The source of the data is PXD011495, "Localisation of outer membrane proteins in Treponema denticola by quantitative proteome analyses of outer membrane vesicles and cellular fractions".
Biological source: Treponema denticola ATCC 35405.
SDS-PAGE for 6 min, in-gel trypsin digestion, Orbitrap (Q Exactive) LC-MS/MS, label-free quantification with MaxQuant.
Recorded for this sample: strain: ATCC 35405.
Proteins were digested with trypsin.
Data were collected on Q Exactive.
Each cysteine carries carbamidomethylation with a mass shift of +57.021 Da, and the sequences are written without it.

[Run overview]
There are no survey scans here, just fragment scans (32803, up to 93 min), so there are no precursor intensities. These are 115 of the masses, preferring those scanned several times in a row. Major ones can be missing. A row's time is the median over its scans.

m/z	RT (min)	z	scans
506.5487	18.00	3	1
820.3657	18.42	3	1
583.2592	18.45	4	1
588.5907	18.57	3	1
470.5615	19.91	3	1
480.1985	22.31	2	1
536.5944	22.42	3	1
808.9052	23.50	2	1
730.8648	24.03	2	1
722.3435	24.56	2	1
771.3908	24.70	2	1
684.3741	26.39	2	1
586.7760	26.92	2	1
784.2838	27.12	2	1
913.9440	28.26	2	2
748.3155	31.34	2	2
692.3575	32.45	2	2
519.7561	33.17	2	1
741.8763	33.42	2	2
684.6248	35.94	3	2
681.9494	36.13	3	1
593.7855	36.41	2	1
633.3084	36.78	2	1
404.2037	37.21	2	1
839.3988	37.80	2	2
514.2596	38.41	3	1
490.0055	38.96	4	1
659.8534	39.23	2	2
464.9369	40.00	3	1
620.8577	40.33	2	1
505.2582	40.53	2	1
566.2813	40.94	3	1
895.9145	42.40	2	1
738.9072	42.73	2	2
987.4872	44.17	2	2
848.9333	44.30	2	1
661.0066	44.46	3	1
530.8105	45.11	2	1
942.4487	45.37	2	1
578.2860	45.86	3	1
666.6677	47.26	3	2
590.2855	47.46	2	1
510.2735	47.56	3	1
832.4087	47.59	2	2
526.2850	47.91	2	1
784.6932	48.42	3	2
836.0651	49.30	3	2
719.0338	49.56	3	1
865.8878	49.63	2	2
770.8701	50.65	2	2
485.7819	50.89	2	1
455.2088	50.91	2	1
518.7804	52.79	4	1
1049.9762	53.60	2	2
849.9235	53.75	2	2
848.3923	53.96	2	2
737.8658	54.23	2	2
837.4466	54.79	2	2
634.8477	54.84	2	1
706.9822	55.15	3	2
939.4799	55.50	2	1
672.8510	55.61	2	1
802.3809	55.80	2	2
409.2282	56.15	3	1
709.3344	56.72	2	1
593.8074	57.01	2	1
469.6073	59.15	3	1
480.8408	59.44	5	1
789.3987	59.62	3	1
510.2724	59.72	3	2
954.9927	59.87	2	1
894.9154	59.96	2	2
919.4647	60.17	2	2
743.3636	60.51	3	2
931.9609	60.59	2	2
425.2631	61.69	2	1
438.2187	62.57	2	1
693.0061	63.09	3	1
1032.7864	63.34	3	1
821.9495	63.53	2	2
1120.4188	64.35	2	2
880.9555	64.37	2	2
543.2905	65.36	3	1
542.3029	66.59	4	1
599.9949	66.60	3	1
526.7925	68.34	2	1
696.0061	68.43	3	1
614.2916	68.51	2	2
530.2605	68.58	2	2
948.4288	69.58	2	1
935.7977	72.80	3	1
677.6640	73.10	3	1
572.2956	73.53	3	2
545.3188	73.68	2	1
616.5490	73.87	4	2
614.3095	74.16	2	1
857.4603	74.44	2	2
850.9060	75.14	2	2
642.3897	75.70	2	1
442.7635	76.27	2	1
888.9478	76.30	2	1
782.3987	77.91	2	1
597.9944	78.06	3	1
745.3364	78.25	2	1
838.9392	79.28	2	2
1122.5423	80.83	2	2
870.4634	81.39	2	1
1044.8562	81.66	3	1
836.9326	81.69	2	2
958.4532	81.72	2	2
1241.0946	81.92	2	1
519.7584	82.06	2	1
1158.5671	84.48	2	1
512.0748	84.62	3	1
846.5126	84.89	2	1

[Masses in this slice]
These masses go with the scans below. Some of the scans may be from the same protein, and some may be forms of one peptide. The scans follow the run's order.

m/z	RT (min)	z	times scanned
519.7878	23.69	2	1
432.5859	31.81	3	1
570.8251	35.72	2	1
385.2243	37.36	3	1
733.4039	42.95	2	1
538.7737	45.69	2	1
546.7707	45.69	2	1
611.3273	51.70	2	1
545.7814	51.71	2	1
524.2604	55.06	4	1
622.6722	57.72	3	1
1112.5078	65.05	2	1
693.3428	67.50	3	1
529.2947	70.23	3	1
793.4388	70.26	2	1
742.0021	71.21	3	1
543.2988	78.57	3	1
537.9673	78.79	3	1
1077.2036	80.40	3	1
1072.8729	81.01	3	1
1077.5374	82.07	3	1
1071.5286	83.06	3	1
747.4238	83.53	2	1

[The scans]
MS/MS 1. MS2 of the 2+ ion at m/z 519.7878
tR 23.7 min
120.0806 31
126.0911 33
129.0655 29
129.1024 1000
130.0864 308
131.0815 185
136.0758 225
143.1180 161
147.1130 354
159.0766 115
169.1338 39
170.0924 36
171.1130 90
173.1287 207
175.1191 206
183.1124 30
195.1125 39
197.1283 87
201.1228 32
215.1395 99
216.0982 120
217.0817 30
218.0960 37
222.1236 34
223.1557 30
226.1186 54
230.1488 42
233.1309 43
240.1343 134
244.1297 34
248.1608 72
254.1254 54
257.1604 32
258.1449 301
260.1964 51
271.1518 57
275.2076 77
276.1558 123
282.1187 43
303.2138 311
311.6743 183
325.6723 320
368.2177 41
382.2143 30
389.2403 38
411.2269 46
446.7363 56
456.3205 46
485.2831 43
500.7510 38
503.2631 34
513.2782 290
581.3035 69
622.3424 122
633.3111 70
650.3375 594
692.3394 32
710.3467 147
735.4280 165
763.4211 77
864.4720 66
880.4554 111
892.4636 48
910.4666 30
What it could be:
* NRLEHIEK (prob. 0.99)
From: Polyprenyl synthetase family protein (TDE_1537, Q73MH1)
Assigned peaks: 129.1024 [y1-H2O] | 130.0864 [y1-NH3] | 147.1130 [y1] | 254.1254 [b2-NH3] | 258.1449 [y2-H2O] | 271.1518 [b2] | 276.1558 [y2] | 325.6723 [b5++] | 382.2143 [b6++] | 389.2403 [y3] | 446.7363 [b7++] | 485.2831 [a4] | 513.2782 [b4] | 622.3424 [a5] | 633.3111 [b5-NH3] | 650.3375 [b5] | 735.4280 [a6] | 763.4211 [b6] | 864.4720 [a7] | 892.4636 [b7]

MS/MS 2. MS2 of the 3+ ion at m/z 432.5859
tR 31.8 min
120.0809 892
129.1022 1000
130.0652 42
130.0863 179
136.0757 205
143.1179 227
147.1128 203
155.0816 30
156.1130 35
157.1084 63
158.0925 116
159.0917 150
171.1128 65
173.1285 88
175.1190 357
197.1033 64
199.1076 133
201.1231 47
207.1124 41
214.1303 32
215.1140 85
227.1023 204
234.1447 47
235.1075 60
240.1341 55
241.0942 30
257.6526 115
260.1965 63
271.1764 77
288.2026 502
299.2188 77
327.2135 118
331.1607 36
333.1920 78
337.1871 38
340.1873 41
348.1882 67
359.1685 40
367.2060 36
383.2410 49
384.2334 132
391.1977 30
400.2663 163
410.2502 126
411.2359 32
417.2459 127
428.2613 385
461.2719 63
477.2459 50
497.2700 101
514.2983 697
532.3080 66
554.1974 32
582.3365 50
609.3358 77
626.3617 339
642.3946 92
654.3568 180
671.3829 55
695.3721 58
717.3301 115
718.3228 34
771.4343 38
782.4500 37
What it could be:
* RGLTPEKPELR (prob. 0.99)
From: Pyruvate ferredoxin/flavodoxin oxidoreductase family protein (TDE_0665, Q73PY0)
Assigned peaks: 157.1084 [y1-H2O] | 158.0925 [y1-NH3] | 175.1190 [y1] | 197.1033 [b2-NH3] | 214.1303 [b2] | 257.6526 [y4++] | 271.1764 [y2-NH3] | 288.2026 [y2] | 299.2188 [a3] | 327.2135 [b3] | 340.1873 [internal-PEL] | 400.2663 [a4] | 410.2502 [b4-H2O] | 411.2359 [b4-NH3] | 417.2459 [y3] | 428.2613 [b4] | 497.2700 [y4-NH3] | 514.2983 [y4] | 626.3617 [a6] | 642.3946 [y5] | 654.3568 [b6] | 771.4343 [y6] | 782.4500 [b7]

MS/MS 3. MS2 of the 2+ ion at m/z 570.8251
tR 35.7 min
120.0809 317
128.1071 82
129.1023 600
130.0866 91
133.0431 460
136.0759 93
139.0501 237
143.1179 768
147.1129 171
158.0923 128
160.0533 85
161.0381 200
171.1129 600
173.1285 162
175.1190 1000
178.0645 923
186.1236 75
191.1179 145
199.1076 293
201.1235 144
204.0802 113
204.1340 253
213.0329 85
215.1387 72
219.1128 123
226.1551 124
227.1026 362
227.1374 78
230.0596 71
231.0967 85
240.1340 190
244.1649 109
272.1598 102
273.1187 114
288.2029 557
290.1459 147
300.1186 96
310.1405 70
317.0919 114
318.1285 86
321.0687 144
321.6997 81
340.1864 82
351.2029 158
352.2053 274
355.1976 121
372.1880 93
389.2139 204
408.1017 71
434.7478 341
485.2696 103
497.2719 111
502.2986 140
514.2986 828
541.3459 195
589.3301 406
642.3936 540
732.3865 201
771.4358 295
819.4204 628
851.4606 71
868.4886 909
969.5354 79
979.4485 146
What it could be:
* GLTPEKPELR selected as M+1 (prob. 0.99)
From: Pyruvate ferredoxin/flavodoxin oxidoreductase family protein (TDE_0665, Q73PY0)
Assigned peaks: 143.1179 [a2] | 158.0923 [y1-NH3] | 171.1129 [b2] | 175.1190 [y1] | 199.1076 [internal-TP] | 215.1387 [internal-LT] | 226.1551 [internal-KP] | 227.1026 [internal-PE] | 244.1649 [a3] | 272.1598 [b3] | 288.2029 [y2] | 321.6997 [y5++] | 340.1864 [internal-PEL] | 351.2029 [b4-H2O] | 355.1976 [internal-PEK] | 434.7478 [y7++] | 485.2696 [y8++] | 497.2719 [y4-NH3] | 514.2986 [y4] | 642.3936 [y5] | 771.4358 [y6] | 851.4606 [y7-NH3] | 868.4886 [y7] | 969.5354 [y8]

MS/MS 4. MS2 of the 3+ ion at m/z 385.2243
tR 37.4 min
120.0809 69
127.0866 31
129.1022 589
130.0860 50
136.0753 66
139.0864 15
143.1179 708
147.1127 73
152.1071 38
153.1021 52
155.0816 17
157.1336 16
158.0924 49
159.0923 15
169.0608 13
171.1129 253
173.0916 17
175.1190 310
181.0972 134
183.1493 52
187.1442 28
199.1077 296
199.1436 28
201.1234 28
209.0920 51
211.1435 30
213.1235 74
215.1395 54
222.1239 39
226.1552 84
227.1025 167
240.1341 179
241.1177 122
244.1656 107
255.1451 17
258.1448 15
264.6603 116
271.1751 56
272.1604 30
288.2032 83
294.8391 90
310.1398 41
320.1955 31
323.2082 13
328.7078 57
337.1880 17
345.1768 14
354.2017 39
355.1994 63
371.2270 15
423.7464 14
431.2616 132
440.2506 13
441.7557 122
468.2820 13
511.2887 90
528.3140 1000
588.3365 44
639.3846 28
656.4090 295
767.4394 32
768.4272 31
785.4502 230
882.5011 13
What it could be:
* GLTPEKPE[Methyl]LR (prob. 0.90)
From: Pyruvate ferredoxin/flavodoxin oxidoreductase family protein (TDE_0665, Q73PY0)
Assigned peaks: 143.1179 [a2] | 153.1021 [b2-H2O] | 158.0924 [y1-NH3] | 171.1129 [b2] | 175.1190 [y1] | 181.0972 [internal-TP-H2O] | 187.1442 [internal-LT-CO] | 199.1077 [internal-TP] | 209.0920 [internal-PE-H2O] | 213.1235 [internal-PE[Methyl]-CO] | 215.1395 [internal-LT] | 226.1552 [internal-KP] | 227.1025 [internal-PE] | 240.1341 [internal-EK-H2O] | 241.1177 [internal-PE[Methyl]] | 244.1656 [a3] | 258.1448 [internal-EK] | 264.6603 [y4++] | 271.1751 [y2-NH3] | 272.1604 [b3] | 288.2032 [y2] | 294.8391 [y7+++] | 320.1955 [y5-NH3++] | 328.7078 [y5++] | 337.1880 [internal-PEK-H2O] | 354.2017 [internal-PE[Methyl]L] | 355.1994 [internal-PEK] | 431.2616 [y3] | 441.7557 [y7++] | 511.2887 [y4-NH3] | 528.3140 [y4] | 639.3846 [y5-NH3] | 656.4090 [y5] | 767.4394 [y6-H2O] | 768.4272 [y6-NH3] | 785.4502 [y6] | 882.5011 [y7]

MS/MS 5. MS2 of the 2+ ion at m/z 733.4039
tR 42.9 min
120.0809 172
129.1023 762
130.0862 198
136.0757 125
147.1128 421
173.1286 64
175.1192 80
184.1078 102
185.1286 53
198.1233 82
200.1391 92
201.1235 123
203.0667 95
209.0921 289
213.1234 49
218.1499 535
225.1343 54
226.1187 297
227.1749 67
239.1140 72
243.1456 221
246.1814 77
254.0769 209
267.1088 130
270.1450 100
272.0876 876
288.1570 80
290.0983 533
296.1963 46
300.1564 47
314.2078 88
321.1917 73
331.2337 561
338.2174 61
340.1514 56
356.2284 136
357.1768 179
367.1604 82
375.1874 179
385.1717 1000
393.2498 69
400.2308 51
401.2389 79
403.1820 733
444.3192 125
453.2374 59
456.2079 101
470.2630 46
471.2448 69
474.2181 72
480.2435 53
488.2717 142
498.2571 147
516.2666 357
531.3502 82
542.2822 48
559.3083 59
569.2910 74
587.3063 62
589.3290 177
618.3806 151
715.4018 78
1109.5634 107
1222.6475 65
What it could be:
* NKINASNDTLFVK selected as M+2 (prob. 0.70)
* NKINASN[Deamidated]DTLFVK selected as M+1 (prob. 0.20)
From: Conserved domain protein (TDE_0132, Q73RF7)
Assigned peaks (best match): 120.0809 [imm(F)] | 129.1023 [y1-H2O] | 130.0862 [y1-NH3] | 147.1128 [y1] | 225.1343 [b2-H2O] | 226.1187 [b2-NH3] | 243.1456 [b2] | 246.1814 [y2] | 338.2174 [b3-H2O] | 356.2284 [b3] | 393.2498 [y3]

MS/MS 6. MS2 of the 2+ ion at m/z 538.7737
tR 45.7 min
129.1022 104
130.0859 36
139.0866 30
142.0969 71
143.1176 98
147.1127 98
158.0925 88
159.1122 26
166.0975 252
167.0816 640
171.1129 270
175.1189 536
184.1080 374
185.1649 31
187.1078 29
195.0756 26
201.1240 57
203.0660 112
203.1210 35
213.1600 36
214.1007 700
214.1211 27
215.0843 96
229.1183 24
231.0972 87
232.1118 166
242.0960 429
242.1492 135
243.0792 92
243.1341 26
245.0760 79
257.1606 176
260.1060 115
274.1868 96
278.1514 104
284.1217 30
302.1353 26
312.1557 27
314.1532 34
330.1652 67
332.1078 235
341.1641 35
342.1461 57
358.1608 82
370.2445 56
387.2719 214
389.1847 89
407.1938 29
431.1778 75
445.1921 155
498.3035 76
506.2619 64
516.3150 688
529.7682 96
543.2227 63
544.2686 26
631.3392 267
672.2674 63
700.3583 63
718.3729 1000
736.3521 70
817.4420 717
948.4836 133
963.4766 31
What it could be:
* QMVSDELVR (prob. 0.99)
From: Pyruvate ferredoxin/flavodoxin oxidoreductase family protein (TDE_0665, Q73PY0)
Assigned peaks: 158.0925 [y1-NH3] | 159.1122 [internal-VS-CO] | 175.1189 [y1] | 185.1649 [internal-LV-CO] | 187.1078 [internal-VS] | 203.0660 [internal-SD] | 213.1600 [internal-LV] | 232.1118 [a2] | 242.0960 [b2-H2O] | 243.0792 [b2-NH3] | 243.1341 [internal-EL] | 245.0760 [internal-DE] | 257.1606 [y2-NH3] | 260.1060 [b2] | 274.1868 [y2] | 284.1217 [internal-VSD-H2O] | 302.1353 [internal-VSD] | 332.1078 [internal-SDE] | 341.1641 [b3-H2O] | 342.1461 [b3-NH3] | 358.1608 [internal-DEL] | 370.2445 [y3-NH3] | 387.2719 [y3] | 431.1778 [internal-VSDE] | 445.1921 [internal-SDEL] | 498.3035 [y4-H2O] | 516.3150 [y4] | 529.7682 [precursor-H2O++] | 543.2227 [b5-H2O] | 631.3392 [y5] | 672.2674 [b6-H2O] | 700.3583 [y6-H2O] | 718.3729 [y6] | 817.4420 [y7] | 948.4836 [y8]

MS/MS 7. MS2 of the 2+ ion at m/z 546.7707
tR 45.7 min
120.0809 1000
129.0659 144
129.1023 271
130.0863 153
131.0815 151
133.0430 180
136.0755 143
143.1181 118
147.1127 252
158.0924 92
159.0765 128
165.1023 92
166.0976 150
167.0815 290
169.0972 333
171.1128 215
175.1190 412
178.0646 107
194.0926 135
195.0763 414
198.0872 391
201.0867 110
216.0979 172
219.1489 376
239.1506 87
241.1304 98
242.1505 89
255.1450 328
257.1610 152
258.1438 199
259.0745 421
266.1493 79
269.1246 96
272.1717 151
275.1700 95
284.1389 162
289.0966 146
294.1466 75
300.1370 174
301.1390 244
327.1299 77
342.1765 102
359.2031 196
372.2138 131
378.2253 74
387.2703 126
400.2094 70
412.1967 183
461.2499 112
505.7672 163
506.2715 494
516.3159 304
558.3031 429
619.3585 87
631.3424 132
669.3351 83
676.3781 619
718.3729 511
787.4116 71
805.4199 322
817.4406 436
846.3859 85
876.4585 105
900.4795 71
Against scan 6, the neutral mass is about 15.99 Da heavier. Shared peaks include that scan's y1, y3, y4, y5, y6 and y7.
What it could be:
* QM[Oxidation]VSDELVR (prob. 0.99)
From: Pyruvate ferredoxin/flavodoxin oxidoreductase family protein (TDE_0665, Q73PY0)
Assigned peaks: 158.0924 [y1-NH3] | 175.1190 [y1] | 257.1610 [y2-NH3] | 259.0745 [b2-NH3] | 387.2703 [y3] | 516.3159 [y4] | 631.3424 [y5] | 718.3729 [y6] | 817.4406 [y7] | 900.4795 [y8-CH4SO]
Likely also present: AGSAEGIFSPR, 2+, precursor 546.28. Ions: 129.0659 [b2] | 216.0979 [b3] | 272.1717 [y2] | 359.2031 [y3] | 506.2715 [y4] | 619.3585 [y5] | 676.3781 [y6] | 805.4199 [y7] | 876.4585 [y8]

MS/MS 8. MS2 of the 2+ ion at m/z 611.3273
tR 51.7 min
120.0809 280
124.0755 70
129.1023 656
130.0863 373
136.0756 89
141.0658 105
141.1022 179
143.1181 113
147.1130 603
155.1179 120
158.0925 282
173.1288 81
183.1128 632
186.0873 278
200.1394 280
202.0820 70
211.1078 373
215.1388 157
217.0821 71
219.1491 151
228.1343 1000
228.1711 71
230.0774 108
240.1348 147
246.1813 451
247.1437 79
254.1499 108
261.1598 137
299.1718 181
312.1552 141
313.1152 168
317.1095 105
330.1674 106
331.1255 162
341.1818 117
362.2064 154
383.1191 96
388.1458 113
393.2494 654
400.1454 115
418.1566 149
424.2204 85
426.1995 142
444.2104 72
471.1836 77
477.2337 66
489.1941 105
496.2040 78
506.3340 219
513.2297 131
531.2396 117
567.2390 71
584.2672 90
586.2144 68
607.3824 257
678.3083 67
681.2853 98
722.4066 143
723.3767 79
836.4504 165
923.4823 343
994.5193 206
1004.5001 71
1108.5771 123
What it could be:
* INASNDTLFVK (prob. 0.99)
From: Conserved domain protein (TDE_0132, Q73RF7)
Assigned peaks: 120.0809 [imm(F)] | 129.1023 [y1-H2O] | 130.0863 [y1-NH3] | 147.1130 [y1] | 158.0925 [internal-NA-CO] | 186.0873 [internal-NA] | 200.1394 [a2] | 202.0820 [internal-SN] | 211.1078 [b2-NH3] | 215.1388 [internal-TL] | 217.0821 [internal-DT] | 219.1491 [internal-FV-CO] | 228.1343 [b2] | 228.1711 [y2-H2O] | 230.0774 [internal-ND] | 246.1813 [y2] | 247.1437 [internal-FV] | 261.1598 [internal-LF] | 299.1718 [b3] | 312.1552 [internal-DTL-H2O] | 313.1152 [internal-NDT-H2O] | 317.1095 [internal-SND] | 330.1674 [internal-DTL] | 331.1255 [internal-NDT] | 362.2064 [internal-TLF] | 388.1458 [internal-ASND] | 393.2494 [y3] | 418.1566 [internal-SNDT] | 444.2104 [internal-NDTL] | 477.2337 [internal-DTLF] | 506.3340 [y4] | 607.3824 [y5] | 722.4066 [y6] | 836.4504 [y7] | 923.4823 [y8] | 994.5193 [y9]

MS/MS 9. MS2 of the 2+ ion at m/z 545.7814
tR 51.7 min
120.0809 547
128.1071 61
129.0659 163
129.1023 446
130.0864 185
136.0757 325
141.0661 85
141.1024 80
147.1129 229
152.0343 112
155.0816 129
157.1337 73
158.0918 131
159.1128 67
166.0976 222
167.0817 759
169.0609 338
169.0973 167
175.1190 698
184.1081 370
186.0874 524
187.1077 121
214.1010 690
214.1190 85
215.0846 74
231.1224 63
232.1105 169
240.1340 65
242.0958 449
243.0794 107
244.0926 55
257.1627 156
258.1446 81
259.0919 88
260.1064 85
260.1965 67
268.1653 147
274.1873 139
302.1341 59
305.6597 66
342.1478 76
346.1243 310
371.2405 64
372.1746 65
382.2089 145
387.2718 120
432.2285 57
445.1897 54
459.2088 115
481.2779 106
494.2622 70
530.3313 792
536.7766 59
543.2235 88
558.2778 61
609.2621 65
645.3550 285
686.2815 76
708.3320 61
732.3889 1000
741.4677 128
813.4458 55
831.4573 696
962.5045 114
Relative to scan 6, the neutral mass is about 14.02 Da heavier. The peaks in common include scan 6's b2, y1, y2 and y3. Shifted by that mass: that scan's y4 to 530.3313, y5 to 645.3550, y6 to 732.3889, y7 to 831.4573, y8 to 962.5045.
What it could be:
* QMVSDE[Methyl]LVR (prob. 0.90)
From: Pyruvate ferredoxin/flavodoxin oxidoreductase family protein (TDE_0665, Q73PY0)
Assigned peaks: 158.0918 [y1-NH3] | 159.1128 [internal-VS-CO] | 169.0973 [internal-VS-H2O] | 175.1190 [y1] | 187.1077 [internal-VS] | 232.1105 [a2] | 242.0958 [b2-H2O] | 243.0794 [b2-NH3] | 257.1627 [y2-NH3] | 259.0919 [internal-DE[Methyl]] | 260.1064 [b2] | 274.1873 [y2] | 302.1341 [internal-VSD] | 342.1478 [b3-NH3] | 346.1243 [internal-SDE[Methyl]] | 372.1746 [internal-DE[Methyl]L] | 387.2718 [y3] | 445.1897 [internal-VSDE[Methyl]] | 459.2088 [internal-SDE[Methyl]L] | 530.3313 [y4] | 536.7766 [precursor-H2O++] | 543.2235 [b5-H2O] | 645.3550 [y5] | 686.2815 [b6-H2O] | 732.3889 [y6] | 813.4458 [y7-H2O] | 831.4573 [y7] | 962.5045 [y8]

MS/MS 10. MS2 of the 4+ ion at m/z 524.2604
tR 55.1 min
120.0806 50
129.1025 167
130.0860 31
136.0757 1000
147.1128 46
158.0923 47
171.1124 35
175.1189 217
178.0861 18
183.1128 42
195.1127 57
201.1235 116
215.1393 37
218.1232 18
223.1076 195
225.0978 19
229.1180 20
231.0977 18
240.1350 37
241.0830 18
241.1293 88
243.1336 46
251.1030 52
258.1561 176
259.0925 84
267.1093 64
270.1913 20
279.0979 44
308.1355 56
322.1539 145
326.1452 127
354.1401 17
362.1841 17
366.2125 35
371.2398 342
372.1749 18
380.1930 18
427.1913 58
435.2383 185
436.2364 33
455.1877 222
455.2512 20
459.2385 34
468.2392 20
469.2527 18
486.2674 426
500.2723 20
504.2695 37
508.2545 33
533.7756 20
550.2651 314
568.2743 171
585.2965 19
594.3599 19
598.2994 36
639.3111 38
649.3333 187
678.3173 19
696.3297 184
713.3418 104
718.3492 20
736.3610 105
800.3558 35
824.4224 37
What it could be:
* TSHEIQKIEEVSYDIM[Oxidation]R (prob. 0.99)
From: Pyruvate ferredoxin/flavodoxin oxidoreductase family protein (TDE_0665, Q73PY0)
Assigned peaks: 136.0757 [imm(Y)] | 158.0923 [y1-NH3] | 175.1189 [y1] | 201.1235 [internal-EV-CO] | 215.1393 [internal-EI-CO] | 218.1232 [y3++] | 223.1076 [internal-SY-CO] | 225.0978 [internal-SH] | 229.1180 [internal-EV] | 231.0977 [internal-EE-CO] | 241.0830 [internal-EE-H2O] | 243.1336 [internal-EI] | 251.1030 [internal-SY] | 258.1561 [y2-CH4SO] | 259.0925 [internal-EE] | 267.1093 [internal-HE] | 279.0979 [internal-YD] | 308.1355 [b3-H2O] | 322.1539 [y2] | 326.1452 [b3] | 354.1401 [internal-SHE] | 362.1841 [internal-HEI-H2O] | 371.2398 [y3-CH4SO] | 372.1749 [internal-IEE] | 380.1930 [internal-HEI] | 427.1913 [a4] | 435.2383 [y3] | 455.1877 [b4] | 469.2527 [b8++] | 486.2674 [y4-CH4SO] | 500.2723 [internal-KIEE] | 508.2545 [internal-HEIQ] | 533.7756 [b9++] | 550.2651 [y4] | 568.2743 [b5] | 598.2994 [b10++] | 649.3333 [y5-CH4SO] | 678.3173 [b6-H2O] | 696.3297 [b6] | 736.3610 [y6-CH4SO] | 800.3558 [y6] | 824.4224 [b7]

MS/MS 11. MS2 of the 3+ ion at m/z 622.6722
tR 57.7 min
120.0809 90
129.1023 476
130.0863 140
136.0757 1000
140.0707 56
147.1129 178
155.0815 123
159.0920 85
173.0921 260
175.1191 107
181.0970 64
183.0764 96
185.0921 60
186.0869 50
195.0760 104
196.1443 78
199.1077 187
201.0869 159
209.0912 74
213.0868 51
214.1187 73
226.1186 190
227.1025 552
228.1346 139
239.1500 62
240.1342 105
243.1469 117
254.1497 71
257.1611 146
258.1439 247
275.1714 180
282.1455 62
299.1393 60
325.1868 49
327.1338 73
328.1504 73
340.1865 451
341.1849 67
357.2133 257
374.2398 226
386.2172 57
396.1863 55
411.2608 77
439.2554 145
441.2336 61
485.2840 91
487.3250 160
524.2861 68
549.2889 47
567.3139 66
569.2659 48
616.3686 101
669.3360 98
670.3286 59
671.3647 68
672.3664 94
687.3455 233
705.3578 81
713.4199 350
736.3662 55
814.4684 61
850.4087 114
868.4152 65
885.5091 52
What it could be:
* EAVNKYYLATPEIVQK (prob. 0.99)
From: Pyruvate ferredoxin/flavodoxin oxidoreductase family protein (TDE_0665, Q73PY0)
Assigned peaks: 129.1023 [y1-H2O] | 130.0863 [y1-NH3] | 136.0757 [imm(Y)] | 147.1129 [y1] | 173.0921 [a2] | 181.0970 [internal-TP-H2O] | 183.0764 [b2-H2O] | 199.1077 [internal-TP] | 201.0869 [b2] | 209.0912 [internal-PE-H2O] | 214.1187 [internal-VN] | 227.1025 [internal-PE] | 228.1346 [internal-VQ] | 243.1469 [internal-NK] | 257.1611 [y2-H2O] | 258.1439 [y2-NH3] | 275.1714 [y2] | 282.1455 [b3-H2O] | 299.1393 [internal-YY-CO] | 327.1338 [internal-YY] | 328.1504 [internal-TPE] | 340.1865 [internal-PEI] | 357.2133 [y6++] | 374.2398 [y3] | 396.1863 [b4-H2O] | 439.2554 [internal-PEIV] | 441.2336 [internal-TPEI] | 487.3250 [y4] | 524.2861 [b5-H2O] | 567.3139 [internal-PEIVQ] | 616.3686 [y5] | 687.3455 [b6-H2O] | 705.3578 [b6] | 713.4199 [y6] | 814.4684 [y7] | 850.4087 [b7-H2O] | 868.4152 [b7] | 885.5091 [y8]

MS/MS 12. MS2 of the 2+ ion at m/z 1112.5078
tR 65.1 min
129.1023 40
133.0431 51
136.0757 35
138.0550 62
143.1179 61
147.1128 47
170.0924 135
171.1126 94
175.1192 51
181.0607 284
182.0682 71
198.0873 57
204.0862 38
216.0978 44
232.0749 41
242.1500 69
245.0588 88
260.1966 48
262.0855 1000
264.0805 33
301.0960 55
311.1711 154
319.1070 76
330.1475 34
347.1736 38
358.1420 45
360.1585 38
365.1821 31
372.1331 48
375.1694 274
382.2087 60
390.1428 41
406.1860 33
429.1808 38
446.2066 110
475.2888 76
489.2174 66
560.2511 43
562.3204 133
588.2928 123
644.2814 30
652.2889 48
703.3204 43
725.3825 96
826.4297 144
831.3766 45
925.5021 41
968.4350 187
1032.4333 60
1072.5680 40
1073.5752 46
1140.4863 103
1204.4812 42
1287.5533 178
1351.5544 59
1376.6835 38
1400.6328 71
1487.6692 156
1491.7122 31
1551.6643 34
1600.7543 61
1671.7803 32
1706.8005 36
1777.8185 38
What it could be:
* AVACSALSIFGDHQDVM[Oxidation]ACR (prob. 0.90)
From: Pyruvate ferredoxin/flavodoxin oxidoreductase family protein (TDE_0665, Q73PY0)
Assigned peaks: 133.0431 [imm(C(cam))] | 143.1179 [a2] | 171.1126 [b2] | 175.1192 [y1] | 242.1500 [b3] | 406.1860 [y3] | 489.2174 [b5] | 560.2511 [b6] | 588.2928 [y5-CH4SO] | 652.2889 [y5] | 703.3204 [y6-CH4SO] | 831.3766 [y7-CH4SO] | 968.4350 [y8-CH4SO] | 1032.4333 [y8] | 1140.4863 [y10-CH4SO] | 1204.4812 [y10] | 1287.5533 [y11-CH4SO] | 1351.5544 [y11] | 1400.6328 [y12-CH4SO] | 1487.6692 [y13-CH4SO] | 1551.6643 [y13] | 1600.7543 [y14-CH4SO] | 1671.7803 [b16]
Likely also present: NM[Oxidation]IAATNDTSDFVTYSSQLK, 2+, precursor 1111.52. Ions: 147.1128 [y1] | 260.1966 [y2] | 262.0855 [b2] | 375.1694 [b3] | 446.2066 [b4] | 475.2888 [y4] | 562.3204 [y5] | 725.3825 [y6] | 826.4297 [y7] | 925.5021 [y8] | 1072.5680 [y9]

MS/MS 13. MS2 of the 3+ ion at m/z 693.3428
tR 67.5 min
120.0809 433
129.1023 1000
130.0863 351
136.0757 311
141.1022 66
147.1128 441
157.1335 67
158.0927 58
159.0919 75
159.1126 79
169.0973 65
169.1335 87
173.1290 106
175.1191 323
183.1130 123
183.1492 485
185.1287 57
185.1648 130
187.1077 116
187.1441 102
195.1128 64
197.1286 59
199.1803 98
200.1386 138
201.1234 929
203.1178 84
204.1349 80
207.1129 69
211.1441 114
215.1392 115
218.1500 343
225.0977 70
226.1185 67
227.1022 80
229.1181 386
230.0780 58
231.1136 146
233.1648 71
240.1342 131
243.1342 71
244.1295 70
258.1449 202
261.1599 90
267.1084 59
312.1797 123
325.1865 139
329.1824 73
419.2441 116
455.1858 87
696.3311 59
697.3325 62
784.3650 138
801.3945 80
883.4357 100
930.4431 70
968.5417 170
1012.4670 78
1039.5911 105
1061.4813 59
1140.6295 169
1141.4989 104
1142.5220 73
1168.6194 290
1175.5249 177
Compared with scan 10, this peptide measures about 16.01 Da lighter. Recurring here: that scan's b4, b6 and y1. Shifted by that mass: scan 10's y6 to 784.3650.
What it could be:
* TSHEIQKIEEVSYDIMR (prob. 0.90)
From: Pyruvate ferredoxin/flavodoxin oxidoreductase family protein (TDE_0665, Q73PY0)
Assigned peaks: 136.0757 [imm(Y)] | 158.0927 [y1-NH3] | 175.1191 [y1] | 419.2441 [y3] | 455.1858 [b4] | 696.3311 [b6] | 697.3325 [y5] | 784.3650 [y6] | 883.4357 [y7] | 1012.4670 [y8]

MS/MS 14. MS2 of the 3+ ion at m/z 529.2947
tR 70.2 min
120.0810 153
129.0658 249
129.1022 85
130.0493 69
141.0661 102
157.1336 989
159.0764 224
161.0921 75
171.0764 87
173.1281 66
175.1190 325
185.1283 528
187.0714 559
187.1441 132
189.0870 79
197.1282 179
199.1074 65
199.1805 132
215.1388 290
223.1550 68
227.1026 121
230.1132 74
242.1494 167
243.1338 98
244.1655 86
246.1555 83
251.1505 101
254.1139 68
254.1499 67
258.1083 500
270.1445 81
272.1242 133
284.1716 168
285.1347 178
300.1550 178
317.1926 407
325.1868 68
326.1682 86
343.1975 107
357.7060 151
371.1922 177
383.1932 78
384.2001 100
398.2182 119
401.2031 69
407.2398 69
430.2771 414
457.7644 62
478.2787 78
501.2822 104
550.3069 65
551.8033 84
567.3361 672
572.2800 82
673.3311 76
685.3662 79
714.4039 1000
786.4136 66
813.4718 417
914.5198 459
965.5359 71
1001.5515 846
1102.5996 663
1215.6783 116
What it could be:
* IAGELTSTVFHIAAR (prob. 0.99)
From: Pyruvate ferredoxin/flavodoxin oxidoreductase family protein (TDE_0665, Q73PY0)
Assigned peaks: 120.0810 [imm(F)] | 129.0658 [internal-AG] | 157.1336 [a2] | 159.0764 [internal-GE-CO] | 161.0921 [internal-TS-CO] | 171.0764 [internal-TS-H2O] | 175.1190 [y1] | 185.1283 [b2] | 187.0714 [internal-GE] | 187.1441 [internal-LT-CO] | 189.0870 [internal-TS] | 197.1282 [internal-LT-H2O] | 215.1388 [internal-LT] | 223.1550 [internal-HI-CO] | 242.1494 [b3] | 243.1338 [internal-EL] | 246.1555 [y2] | 251.1505 [internal-HI] | 258.1083 [internal-AGE] | 284.1716 [y5++] | 285.1347 [internal-FH] | 300.1550 [internal-GEL] | 317.1926 [y3] | 343.1975 [a4] | 357.7060 [y6++] | 371.1922 [b4] | 384.2001 [internal-VFH] | 398.2182 [internal-FHI] | 401.2031 [internal-GELT] | 407.2398 [y7++] | 430.2771 [y4] | 457.7644 [y8++] | 501.2822 [y9++] | 550.3069 [y5-NH3] | 551.8033 [y10++] | 567.3361 [y5] | 714.4039 [y6] | 813.4718 [y7] | 914.5198 [y8] | 1001.5515 [y9] | 1102.5996 [y10] | 1215.6783 [y11]

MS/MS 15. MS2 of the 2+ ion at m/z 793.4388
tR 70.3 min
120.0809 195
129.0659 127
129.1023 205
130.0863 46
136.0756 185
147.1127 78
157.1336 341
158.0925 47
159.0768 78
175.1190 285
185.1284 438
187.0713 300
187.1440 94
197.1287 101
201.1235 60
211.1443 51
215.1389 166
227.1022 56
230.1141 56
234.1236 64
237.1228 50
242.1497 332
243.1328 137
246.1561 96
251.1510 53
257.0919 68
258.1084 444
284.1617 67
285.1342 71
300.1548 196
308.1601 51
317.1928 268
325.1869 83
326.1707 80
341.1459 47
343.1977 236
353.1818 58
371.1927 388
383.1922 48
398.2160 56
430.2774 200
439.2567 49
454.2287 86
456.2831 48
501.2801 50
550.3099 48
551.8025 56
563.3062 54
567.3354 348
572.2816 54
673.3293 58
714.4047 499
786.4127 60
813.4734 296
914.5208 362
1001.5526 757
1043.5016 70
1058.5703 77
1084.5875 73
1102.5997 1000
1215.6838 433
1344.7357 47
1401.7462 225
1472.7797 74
Same neutral mass as scan 14, at another charge and at about the same time. Recurring here: that scan's y6, y7, y8, y9, y9++, y10, y10++ and y11.
What it could be:
* IAGELTSTVFHIAAR (prob. 0.99)
From: Pyruvate ferredoxin/flavodoxin oxidoreductase family protein (TDE_0665, Q73PY0)
Assigned peaks: 120.0809 [imm(F)] | 129.0659 [internal-AG] | 157.1336 [a2] | 158.0925 [y1-NH3] | 159.0768 [internal-GE-CO] | 175.1190 [y1] | 185.1284 [b2] | 187.0713 [internal-GE] | 187.1440 [internal-LT-CO] | 197.1287 [internal-LT-H2O] | 201.1235 [internal-TV] | 215.1389 [internal-LT] | 242.1497 [b3] | 243.1328 [internal-EL] | 246.1561 [y2] | 251.1510 [internal-HI] | 258.1084 [internal-AGE] | 285.1342 [internal-FH] | 300.1548 [internal-GEL] | 317.1928 [y3] | 343.1977 [a4] | 353.1818 [b4-H2O] | 371.1927 [b4] | 398.2160 [internal-FHI] | 430.2774 [y4] | 501.2801 [y9++] | 550.3099 [y5-NH3] | 551.8025 [y10++] | 567.3354 [y5] | 714.4047 [y6] | 813.4734 [y7] | 914.5208 [y8] | 1001.5526 [y9] | 1084.5875 [y10-H2O] | 1102.5997 [y10] | 1215.6838 [y11] | 1344.7357 [y12] | 1401.7462 [y13] | 1472.7797 [y14]

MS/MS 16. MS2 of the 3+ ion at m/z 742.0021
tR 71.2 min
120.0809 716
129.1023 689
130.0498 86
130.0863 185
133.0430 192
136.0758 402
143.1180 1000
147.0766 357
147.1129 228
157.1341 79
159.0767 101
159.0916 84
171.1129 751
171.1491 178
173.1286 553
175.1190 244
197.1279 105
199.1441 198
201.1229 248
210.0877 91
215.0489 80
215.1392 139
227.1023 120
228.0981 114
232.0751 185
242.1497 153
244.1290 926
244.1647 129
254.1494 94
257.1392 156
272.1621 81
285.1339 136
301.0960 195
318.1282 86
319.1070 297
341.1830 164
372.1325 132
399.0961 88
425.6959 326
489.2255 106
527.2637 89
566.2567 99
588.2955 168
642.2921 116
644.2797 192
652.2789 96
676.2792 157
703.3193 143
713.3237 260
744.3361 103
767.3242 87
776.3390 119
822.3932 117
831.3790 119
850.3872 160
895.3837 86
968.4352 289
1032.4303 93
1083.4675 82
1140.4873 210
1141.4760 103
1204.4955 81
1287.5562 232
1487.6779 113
The same neutral mass as scan 12, in a different charge state, but 6 min later. Shared peaks include that scan's b2, b3, y1, y5, y8 and y10.
What it could be:
* AVACSALSIFGDHQDVM[Oxidation]ACR (prob. 0.99)
From: Pyruvate ferredoxin/flavodoxin oxidoreductase family protein (TDE_0665, Q73PY0)
Assigned peaks: 120.0809 [imm(F)] | 133.0430 [imm(C(cam))] | 143.1180 [a2] | 171.1129 [b2] | 175.1190 [y1] | 242.1497 [b3] | 254.1494 [internal-SAL-H2O] | 272.1621 [internal-SAL] | 301.0960 [internal-ACS-H2O] | 318.1282 [y2-NH3] | 319.1070 [internal-ACS] | 489.2255 [y4-CH4SO] | 588.2955 [y5-CH4SO] | 644.2797 [y11-CH4SO++] | 652.2789 [y5] | 676.2792 [y11++] | 703.3193 [y6-CH4SO] | 744.3361 [y13-CH4SO++] | 767.3242 [y6] | 776.3390 [y13++] | 831.3790 [y7-CH4SO] | 895.3837 [y7] | 968.4352 [y8-CH4SO] | 1032.4303 [y8] | 1083.4675 [y9-CH4SO] | 1140.4873 [y10-CH4SO] | 1204.4955 [y10] | 1287.5562 [y11-CH4SO] | 1487.6779 [y13-CH4SO]

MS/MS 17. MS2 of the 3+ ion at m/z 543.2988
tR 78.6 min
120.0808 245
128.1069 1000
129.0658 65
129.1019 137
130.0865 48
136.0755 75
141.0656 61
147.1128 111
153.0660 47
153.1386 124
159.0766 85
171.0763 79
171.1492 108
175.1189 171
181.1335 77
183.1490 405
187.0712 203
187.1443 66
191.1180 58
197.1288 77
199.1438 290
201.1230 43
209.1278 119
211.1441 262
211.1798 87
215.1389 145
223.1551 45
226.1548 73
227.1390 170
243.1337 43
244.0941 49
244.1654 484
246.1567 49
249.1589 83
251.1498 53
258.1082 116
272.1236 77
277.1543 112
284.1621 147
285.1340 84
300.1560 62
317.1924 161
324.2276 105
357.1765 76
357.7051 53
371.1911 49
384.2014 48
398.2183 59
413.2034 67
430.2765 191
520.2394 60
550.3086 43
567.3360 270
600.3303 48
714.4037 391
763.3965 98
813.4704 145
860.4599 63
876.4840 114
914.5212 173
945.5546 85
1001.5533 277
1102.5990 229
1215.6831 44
Compared with scan 15, the neutral mass is about 42.01 Da heavier. The peaks in common include that scan's y4, y5, y6, y7, y8, y9, y10 and y11. Shifted by that mass: scan 15's b2 to 227.1390, b3 to 284.1621, b4 to 413.2034.
What it could be:
* [Acetyl]-IAGELTSTVFHIAAR (prob. 0.85)
From: Pyruvate ferredoxin/flavodoxin oxidoreductase family protein (TDE_0665, Q73PY0)
Assigned peaks: 120.0808 [imm(F)] | 128.1069 [a1] | 129.0658 [internal-AG] | 159.0766 [internal-GE-CO] | 175.1189 [y1] | 187.0712 [internal-GE] | 187.1443 [internal-LT-CO] | 197.1288 [internal-LT-H2O] | 199.1438 [a2] | 201.1230 [internal-TV] | 209.1278 [b2-H2O] | 215.1389 [internal-LT] | 223.1551 [internal-HI-CO] | 227.1390 [b2] | 243.1337 [internal-EL] | 246.1567 [y2] | 251.1498 [internal-HI] | 258.1082 [internal-AGE] | 284.1621 [b3] | 285.1340 [internal-FH] | 300.1560 [internal-GEL] | 317.1924 [y3] | 357.7051 [y6++] | 371.1911 [internal-AGEL] | 384.2014 [internal-VFH] | 398.2183 [internal-FHI] | 413.2034 [b4] | 430.2765 [y4] | 550.3086 [y5-NH3] | 567.3360 [y5] | 714.4037 [y6] | 813.4704 [y7] | 914.5212 [y8] | 1001.5533 [y9] | 1102.5990 [y10] | 1215.6831 [y11]

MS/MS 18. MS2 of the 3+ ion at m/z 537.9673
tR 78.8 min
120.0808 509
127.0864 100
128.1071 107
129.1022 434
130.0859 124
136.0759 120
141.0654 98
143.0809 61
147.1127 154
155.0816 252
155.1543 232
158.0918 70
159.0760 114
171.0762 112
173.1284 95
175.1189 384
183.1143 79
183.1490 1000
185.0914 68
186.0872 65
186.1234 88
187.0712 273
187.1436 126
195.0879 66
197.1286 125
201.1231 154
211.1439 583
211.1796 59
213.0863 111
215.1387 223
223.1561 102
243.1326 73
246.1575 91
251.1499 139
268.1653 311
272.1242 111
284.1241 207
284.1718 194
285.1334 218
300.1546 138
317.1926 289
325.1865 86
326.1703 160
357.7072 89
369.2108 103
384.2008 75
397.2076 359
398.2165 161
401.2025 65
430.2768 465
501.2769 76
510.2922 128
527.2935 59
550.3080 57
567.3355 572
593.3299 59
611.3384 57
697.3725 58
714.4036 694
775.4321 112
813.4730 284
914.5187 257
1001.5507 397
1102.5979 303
Against scan 15, the neutral mass is about 26.02 Da heavier. Recurring here: scan 15's y4, y5, y6, y7, y8, y9, y9++ and y10. Shifted by that mass: scan 15's b2 to 211.1439, b3 to 268.1653, b4 to 397.2076.
What it could be:
* [Delta:H(2)C(2)]-IAGELTSTVFHIAAR (prob. 0.90)
From: Pyruvate ferredoxin/flavodoxin oxidoreductase family protein (TDE_0665, Q73PY0)
Assigned peaks: 120.0808 [imm(F)] | 143.0809 [internal-AA] | 158.0918 [y1-NH3] | 159.0760 [internal-GE-CO] | 173.1284 [internal-TV-CO] | 175.1189 [y1] | 183.1143 [internal-TV-H2O] | 183.1490 [a2] | 187.0712 [internal-GE] | 187.1436 [internal-LT-CO] | 197.1286 [internal-LT-H2O] | 201.1231 [internal-TV] | 211.1439 [b2] | 215.1387 [internal-LT] | 223.1561 [internal-HI-CO] | 243.1326 [internal-EL] | 246.1575 [y2] | 251.1499 [internal-HI] | 268.1653 [b3] | 284.1718 [y5++] | 285.1334 [internal-FH] | 300.1546 [internal-GEL] | 317.1926 [y3] | 357.7072 [y6++] | 369.2108 [a4] | 384.2008 [internal-VFH] | 397.2076 [b4] | 398.2165 [internal-FHI] | 401.2025 [internal-GELT] | 430.2768 [y4] | 501.2769 [y9++] | 510.2922 [b5] | 550.3080 [y5-NH3] | 567.3355 [y5] | 593.3299 [b6-H2O] | 611.3384 [b6] | 697.3725 [y6-NH3] | 714.4036 [y6] | 813.4730 [y7] | 914.5187 [y8] | 1001.5507 [y9] | 1102.5979 [y10]

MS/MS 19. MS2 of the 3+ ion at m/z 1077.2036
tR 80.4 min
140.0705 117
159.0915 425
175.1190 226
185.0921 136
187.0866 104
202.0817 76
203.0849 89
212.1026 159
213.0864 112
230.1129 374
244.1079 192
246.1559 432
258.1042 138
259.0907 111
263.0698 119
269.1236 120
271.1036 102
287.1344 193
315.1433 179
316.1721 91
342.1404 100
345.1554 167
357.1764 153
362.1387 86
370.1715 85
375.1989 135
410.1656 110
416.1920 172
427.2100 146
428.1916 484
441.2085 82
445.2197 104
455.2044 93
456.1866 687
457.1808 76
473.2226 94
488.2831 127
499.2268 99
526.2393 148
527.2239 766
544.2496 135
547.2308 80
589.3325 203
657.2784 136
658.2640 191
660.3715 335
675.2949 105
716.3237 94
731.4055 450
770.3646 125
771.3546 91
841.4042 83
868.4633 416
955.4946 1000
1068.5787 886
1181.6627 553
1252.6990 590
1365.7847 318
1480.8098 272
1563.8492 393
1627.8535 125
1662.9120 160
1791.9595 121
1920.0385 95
What it could be:
* QTGWAMLASNSVQEVM[Oxidation]DLAIISHAATLEAR (prob. 0.99)
From: Pyruvate ferredoxin/flavodoxin oxidoreductase family protein (TDE_0665, Q73PY0)
Assigned peaks: 159.0915 [imm(W)] | 175.1190 [y1] | 202.0817 [internal-SN] | 203.0849 [internal-AM] | 212.1026 [b2-H2O] | 213.0864 [b2-NH3] | 230.1129 [b2] | 244.1079 [internal-GW] | 246.1559 [y2] | 263.0698 [internal-M[Oxidation]D] | 269.1236 [b3-H2O] | 287.1344 [b3] | 315.1433 [internal-GWA] | 345.1554 [internal-TGW] | 357.1764 [internal-VQE] | 362.1387 [internal-VM[Oxidation]D] | 375.1989 [y3] | 416.1920 [internal-TGWA] | 455.2044 [b4-H2O] | 456.1866 [b4-NH3] | 488.2831 [y4] | 526.2393 [b5-H2O] | 527.2239 [b5-NH3] | 544.2496 [b5] | 589.3325 [y5] | 657.2784 [b6-H2O] | 658.2640 [b6-NH3] | 660.3715 [y6] | 675.2949 [b6] | 731.4055 [y7] | 770.3646 [b7-H2O] | 771.3546 [b7-NH3] | 841.4042 [b8-H2O] | 868.4633 [y8] | 955.4946 [y9] | 1068.5787 [y10] | 1181.6627 [y11] | 1252.6990 [y12] | 1365.7847 [y13] | 1480.8098 [y14] | 1563.8492 [y15-CH4SO] | 1627.8535 [y15] | 1662.9120 [y16-CH4SO] | 1791.9595 [y17-CH4SO]

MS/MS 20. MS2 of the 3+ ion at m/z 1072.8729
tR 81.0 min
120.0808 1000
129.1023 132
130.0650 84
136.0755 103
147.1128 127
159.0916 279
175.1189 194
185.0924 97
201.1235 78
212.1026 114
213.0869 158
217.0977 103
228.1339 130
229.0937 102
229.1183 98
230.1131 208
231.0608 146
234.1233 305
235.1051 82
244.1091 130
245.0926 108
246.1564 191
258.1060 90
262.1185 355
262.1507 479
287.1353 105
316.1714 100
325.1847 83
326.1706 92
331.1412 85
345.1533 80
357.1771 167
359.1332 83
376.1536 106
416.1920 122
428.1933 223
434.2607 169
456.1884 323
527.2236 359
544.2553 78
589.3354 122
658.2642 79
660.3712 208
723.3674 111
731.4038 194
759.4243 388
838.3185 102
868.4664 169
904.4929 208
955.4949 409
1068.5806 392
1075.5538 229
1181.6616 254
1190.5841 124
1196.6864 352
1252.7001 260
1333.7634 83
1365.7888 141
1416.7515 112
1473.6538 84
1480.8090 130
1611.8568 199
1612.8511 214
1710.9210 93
What it could be:
* QTGWAMLASNSVQEVMDLAIISHAATLEAR selected as M+3 (prob. 0.70)
* QTGWAMLASN[Deamidated]SVQEVMDLAIISHAATLEAR selected as M+2 (prob. 0.20)
* QTGWAMLASNSVQ[Deamidated]EVMDLAIISHAATLEAR selected as M+2 (prob. 0.05)
From: Pyruvate ferredoxin/flavodoxin oxidoreductase family protein (TDE_0665, Q73PY0)
Assigned peaks (best match): 159.0916 [imm(W)] | 175.1189 [y1] | 212.1026 [b2-H2O] | 213.0869 [b2-NH3] | 230.1131 [b2] | 246.1564 [y2] | 287.1353 [b3] | 316.1714 [internal-AML] | 345.1533 [internal-TGW] | 357.1771 [internal-VQE] | 416.1920 [internal-TGWA] | 456.1884 [b4-NH3] | 527.2236 [b5-NH3] | 544.2553 [b5] | 589.3354 [y5] | 658.2642 [b6-NH3] | 660.3712 [y6] | 731.4038 [y7] | 868.4664 [y8] | 955.4949 [y9] | 1068.5806 [y10] | 1181.6616 [y11] | 1252.7001 [y12] | 1365.7888 [y13] | 1480.8090 [y14] | 1611.8568 [y15] | 1612.8511 [y15 isotope] | 1710.9210 [y16]

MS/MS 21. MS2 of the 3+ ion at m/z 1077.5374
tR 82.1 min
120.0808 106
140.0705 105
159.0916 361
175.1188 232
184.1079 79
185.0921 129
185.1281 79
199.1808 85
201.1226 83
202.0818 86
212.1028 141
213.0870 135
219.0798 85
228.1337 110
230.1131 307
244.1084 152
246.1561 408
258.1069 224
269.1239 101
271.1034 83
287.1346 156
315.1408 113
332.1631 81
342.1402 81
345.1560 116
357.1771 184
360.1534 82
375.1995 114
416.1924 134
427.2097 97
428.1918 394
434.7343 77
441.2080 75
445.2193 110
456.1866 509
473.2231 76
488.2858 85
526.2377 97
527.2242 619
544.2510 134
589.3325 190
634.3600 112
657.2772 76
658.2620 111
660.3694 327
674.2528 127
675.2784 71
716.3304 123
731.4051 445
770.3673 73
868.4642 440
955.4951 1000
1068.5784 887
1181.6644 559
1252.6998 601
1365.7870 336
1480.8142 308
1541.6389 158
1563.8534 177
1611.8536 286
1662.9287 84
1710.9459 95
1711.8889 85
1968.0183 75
What it could be:
* QTGWAMLASNSVQEVM[Oxidation]DLAIISHAATLEAR selected as M+1 (prob. 0.50)
* QTGWAM[Oxidation]LASNSVQEVMDLAIISHAATLEAR selected as M+1 (prob. 0.45)
From: Pyruvate ferredoxin/flavodoxin oxidoreductase family protein (TDE_0665, Q73PY0)
Assigned peaks (best match): 159.0916 [imm(W)] | 175.1188 [y1] | 185.1281 [internal-LA] | 201.1226 [internal-IS] | 202.0818 [internal-SN] | 212.1028 [b2-H2O] | 213.0870 [b2-NH3] | 228.1337 [internal-VQ] | 230.1131 [b2] | 244.1084 [internal-GW] | 246.1561 [y2] | 258.1069 [internal-QE] | 269.1239 [b3-H2O] | 287.1346 [b3] | 345.1560 [internal-TGW] | 357.1771 [internal-VQE] | 360.1534 [internal-ASNS] | 375.1995 [y3] | 416.1924 [internal-TGWA] | 434.7343 [y8++] | 456.1866 [b4-NH3] | 488.2858 [y4] | 526.2377 [b5-H2O] | 527.2242 [b5-NH3] | 544.2510 [b5] | 589.3325 [y5] | 657.2772 [b6-H2O] | 658.2620 [b6-NH3] | 660.3694 [y6] | 731.4051 [y7] | 770.3673 [b7-H2O] | 868.4642 [y8] | 955.4951 [y9] | 1068.5784 [y10] | 1181.6644 [y11] | 1252.6998 [y12] | 1365.7870 [y13] | 1480.8142 [y14] | 1563.8534 [y15-CH4SO] | 1662.9287 [y16-CH4SO]

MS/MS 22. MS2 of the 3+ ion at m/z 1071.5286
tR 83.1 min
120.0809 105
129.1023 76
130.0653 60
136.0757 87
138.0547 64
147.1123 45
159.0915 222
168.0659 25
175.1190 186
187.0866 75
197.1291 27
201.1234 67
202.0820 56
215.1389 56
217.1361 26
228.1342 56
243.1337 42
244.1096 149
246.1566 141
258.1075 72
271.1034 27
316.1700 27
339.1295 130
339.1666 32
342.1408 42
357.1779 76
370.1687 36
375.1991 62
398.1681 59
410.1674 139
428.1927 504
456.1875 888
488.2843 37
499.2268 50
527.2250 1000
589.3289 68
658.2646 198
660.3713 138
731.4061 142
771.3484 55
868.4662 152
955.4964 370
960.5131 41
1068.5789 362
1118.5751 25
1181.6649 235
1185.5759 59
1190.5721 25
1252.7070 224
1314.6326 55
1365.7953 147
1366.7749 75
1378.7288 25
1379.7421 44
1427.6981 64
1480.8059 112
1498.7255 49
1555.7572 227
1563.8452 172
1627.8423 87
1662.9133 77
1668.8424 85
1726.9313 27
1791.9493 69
Relative to scan 19, the neutral mass is about 17.03 Da lighter. Recurring here: scan 19's y8, y9, y10, y11, y12, y13, y14 and y15. Shifted by that mass: scan 19's b5 to 527.2250, b6 to 658.2646.
What it could be:
* [Gln->pyro-Glu]-QTGWAMLASNSVQEVM[Oxidation]DLAIISHAATLEAR (prob. 0.99)
From: Pyruvate ferredoxin/flavodoxin oxidoreductase family protein (TDE_0665, Q73PY0)
Assigned peaks: 159.0915 [imm(W)] | 175.1190 [y1] | 197.1291 [internal-TL-H2O] | 201.1234 [internal-IS] | 202.0820 [internal-SN] | 215.1389 [internal-TL] | 228.1342 [internal-VQ] | 243.1337 [internal-LE] | 244.1096 [internal-GW] | 246.1566 [y2] | 258.1075 [internal-QE] | 316.1700 [internal-AML] | 339.1666 [internal-VQE-H2O] | 357.1779 [internal-VQE] | 375.1991 [y3] | 428.1927 [a4] | 456.1875 [b4] | 488.2843 [y4] | 499.2268 [a5] | 527.2250 [b5] | 589.3289 [y5] | 658.2646 [b6] | 660.3713 [y6] | 731.4061 [y7] | 771.3484 [b7] | 868.4662 [y8] | 955.4964 [y9] | 1068.5789 [y10] | 1181.6649 [y11] | 1252.7070 [y12] | 1365.7953 [y13] | 1480.8059 [y14] | 1563.8452 [y15-CH4SO] | 1627.8423 [y15] | 1662.9133 [y16-CH4SO] | 1726.9313 [y16]

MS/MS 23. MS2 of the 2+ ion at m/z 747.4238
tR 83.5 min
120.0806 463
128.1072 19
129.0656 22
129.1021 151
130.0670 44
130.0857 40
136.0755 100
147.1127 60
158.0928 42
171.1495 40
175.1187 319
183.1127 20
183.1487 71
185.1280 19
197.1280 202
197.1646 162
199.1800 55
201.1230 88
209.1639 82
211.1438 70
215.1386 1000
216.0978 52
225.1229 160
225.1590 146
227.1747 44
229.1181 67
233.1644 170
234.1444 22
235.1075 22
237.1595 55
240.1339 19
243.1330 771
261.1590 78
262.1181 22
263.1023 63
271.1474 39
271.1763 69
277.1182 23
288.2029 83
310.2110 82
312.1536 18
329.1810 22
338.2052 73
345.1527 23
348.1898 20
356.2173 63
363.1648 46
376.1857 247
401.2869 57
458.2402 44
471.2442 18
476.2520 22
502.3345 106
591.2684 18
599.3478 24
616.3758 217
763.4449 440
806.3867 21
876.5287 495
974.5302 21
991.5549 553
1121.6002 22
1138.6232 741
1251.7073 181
What it could be:
* ELIFDLFNTILR (prob. 0.99)
From: Polyprenyl synthetase family protein (TDE_1537, Q73MH1)
Assigned peaks: 120.0806 [imm(F)] | 158.0928 [y1-NH3] | 175.1187 [y1] | 199.1800 [internal-LI-CO] | 201.1230 [internal-DL-CO] | 215.1386 [a2] | 216.0978 [internal-NT] | 225.1229 [b2-H2O] | 227.1747 [internal-LI] | 229.1181 [internal-DL] | 233.1644 [internal-IF-CO] | 235.1075 [internal-FD-CO] | 243.1330 [b2] | 261.1590 [internal-IF] | 262.1181 [internal-FN] | 263.1023 [internal-FD] | 271.1763 [y2-NH3] | 288.2029 [y2] | 329.1810 [internal-NTI] | 338.2052 [b3-H2O] | 345.1527 [internal-FNT-H2O] | 356.2173 [b3] | 363.1648 [internal-FNT] | 376.1857 [internal-IFD] | 401.2869 [y3] | 476.2520 [internal-LFNT] | 502.3345 [y4] | 599.3478 [y5-NH3] | 616.3758 [y5] | 763.4449 [y6] | 876.5287 [y7] | 974.5302 [y8-NH3] | 991.5549 [y8] | 1121.6002 [y9-NH3] | 1138.6232 [y9] | 1251.7073 [y10]

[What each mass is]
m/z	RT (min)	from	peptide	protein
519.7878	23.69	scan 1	NRLEHIEK	Polyprenyl synthetase family protein (Q73MH1)
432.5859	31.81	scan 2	RGLTPEKPELR	Pyruvate ferredoxin/flavodoxin oxidoreductase family protein (Q73PY0)
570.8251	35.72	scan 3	GLTPEKPELR selected as M+1	Pyruvate ferredoxin/flavodoxin oxidoreductase family protein (Q73PY0)
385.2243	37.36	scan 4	GLTPEKPE[Methyl]LR	Pyruvate ferredoxin/flavodoxin oxidoreductase family protein (Q73PY0)
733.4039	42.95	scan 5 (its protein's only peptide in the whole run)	NKINASNDTLFVK selected as M+2 (uncertain)	Conserved domain protein (Q73RF7) (rests on one peptide)
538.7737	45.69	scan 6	QMVSDELVR	Pyruvate ferredoxin/flavodoxin oxidoreductase family protein (Q73PY0)
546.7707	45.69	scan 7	QM[Oxidation]VSDELVR	Pyruvate ferredoxin/flavodoxin oxidoreductase family protein (Q73PY0)
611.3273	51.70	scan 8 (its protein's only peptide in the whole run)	INASNDTLFVK	Conserved domain protein (Q73RF7) (rests on one peptide)
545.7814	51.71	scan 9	QMVSDE[Methyl]LVR	Pyruvate ferredoxin/flavodoxin oxidoreductase family protein (Q73PY0)
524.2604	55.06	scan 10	TSHEIQKIEEVSYDIM[Oxidation]R	Pyruvate ferredoxin/flavodoxin oxidoreductase family protein (Q73PY0)
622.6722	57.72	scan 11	EAVNKYYLATPEIVQK	Pyruvate ferredoxin/flavodoxin oxidoreductase family protein (Q73PY0)
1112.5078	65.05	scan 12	AVACSALSIFGDHQDVM[Oxidation]ACR	Pyruvate ferredoxin/flavodoxin oxidoreductase family protein (Q73PY0)
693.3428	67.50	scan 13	TSHEIQKIEEVSYDIMR	Pyruvate ferredoxin/flavodoxin oxidoreductase family protein (Q73PY0)
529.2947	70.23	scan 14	IAGELTSTVFHIAAR	Pyruvate ferredoxin/flavodoxin oxidoreductase family protein (Q73PY0)
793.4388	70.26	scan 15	IAGELTSTVFHIAAR	Pyruvate ferredoxin/flavodoxin oxidoreductase family protein (Q73PY0)
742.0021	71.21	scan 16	AVACSALSIFGDHQDVM[Oxidation]ACR	Pyruvate ferredoxin/flavodoxin oxidoreductase family protein (Q73PY0)
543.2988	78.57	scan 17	[Acetyl]-IAGELTSTVFHIAAR	Pyruvate ferredoxin/flavodoxin oxidoreductase family protein (Q73PY0)
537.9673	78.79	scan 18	[Delta:H(2)C(2)]-IAGELTSTVFHIAAR	Pyruvate ferredoxin/flavodoxin oxidoreductase family protein (Q73PY0)
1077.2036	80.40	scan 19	QTGWAMLASNSVQEVM[Oxidation]DLAIISHAATLEAR	Pyruvate ferredoxin/flavodoxin oxidoreductase family protein (Q73PY0)
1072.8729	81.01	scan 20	QTGWAMLASNSVQEVMDLAIISHAATLEAR selected as M+3 (uncertain)	Pyruvate ferredoxin/flavodoxin oxidoreductase family protein (Q73PY0)
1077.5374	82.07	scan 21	QTGWAMLASNSVQEVM[Oxidation]DLAIISHAATLEAR selected as M+1 (site uncertain)	Pyruvate ferredoxin/flavodoxin oxidoreductase family protein (Q73PY0)
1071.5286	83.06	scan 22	[Gln->pyro-Glu]-QTGWAMLASNSVQEVM[Oxidation]DLAIISHAATLEAR	Pyruvate ferredoxin/flavodoxin oxidoreductase family protein (Q73PY0)
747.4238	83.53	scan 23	ELIFDLFNTILR	Polyprenyl synthetase family protein (Q73MH1)

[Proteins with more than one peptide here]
- Scans 1 and 23: 2 peptides of Polyprenyl synthetase family protein (TDE_1537, Q73MH1). These scans cover residues 12-19 and 339-350 of its 350 residues.
- Scans 2, 3, 4, 6, 7, 9, 10, 11, 12, 13, 14, 15, 16, 17, 18, 19, 20, 21 and 22: 8 peptides of Pyruvate ferredoxin/flavodoxin oxidoreductase family protein (TDE_0665, Q73PY0). These scans cover residues 102-166, 178-203, 208-218 and 232-247 of its 1186 residues.
- Scans 5 and 8: 2 peptides of Conserved domain protein (TDE_0132, Q73RF7). These scans cover residues 27-39 of its 56 residues.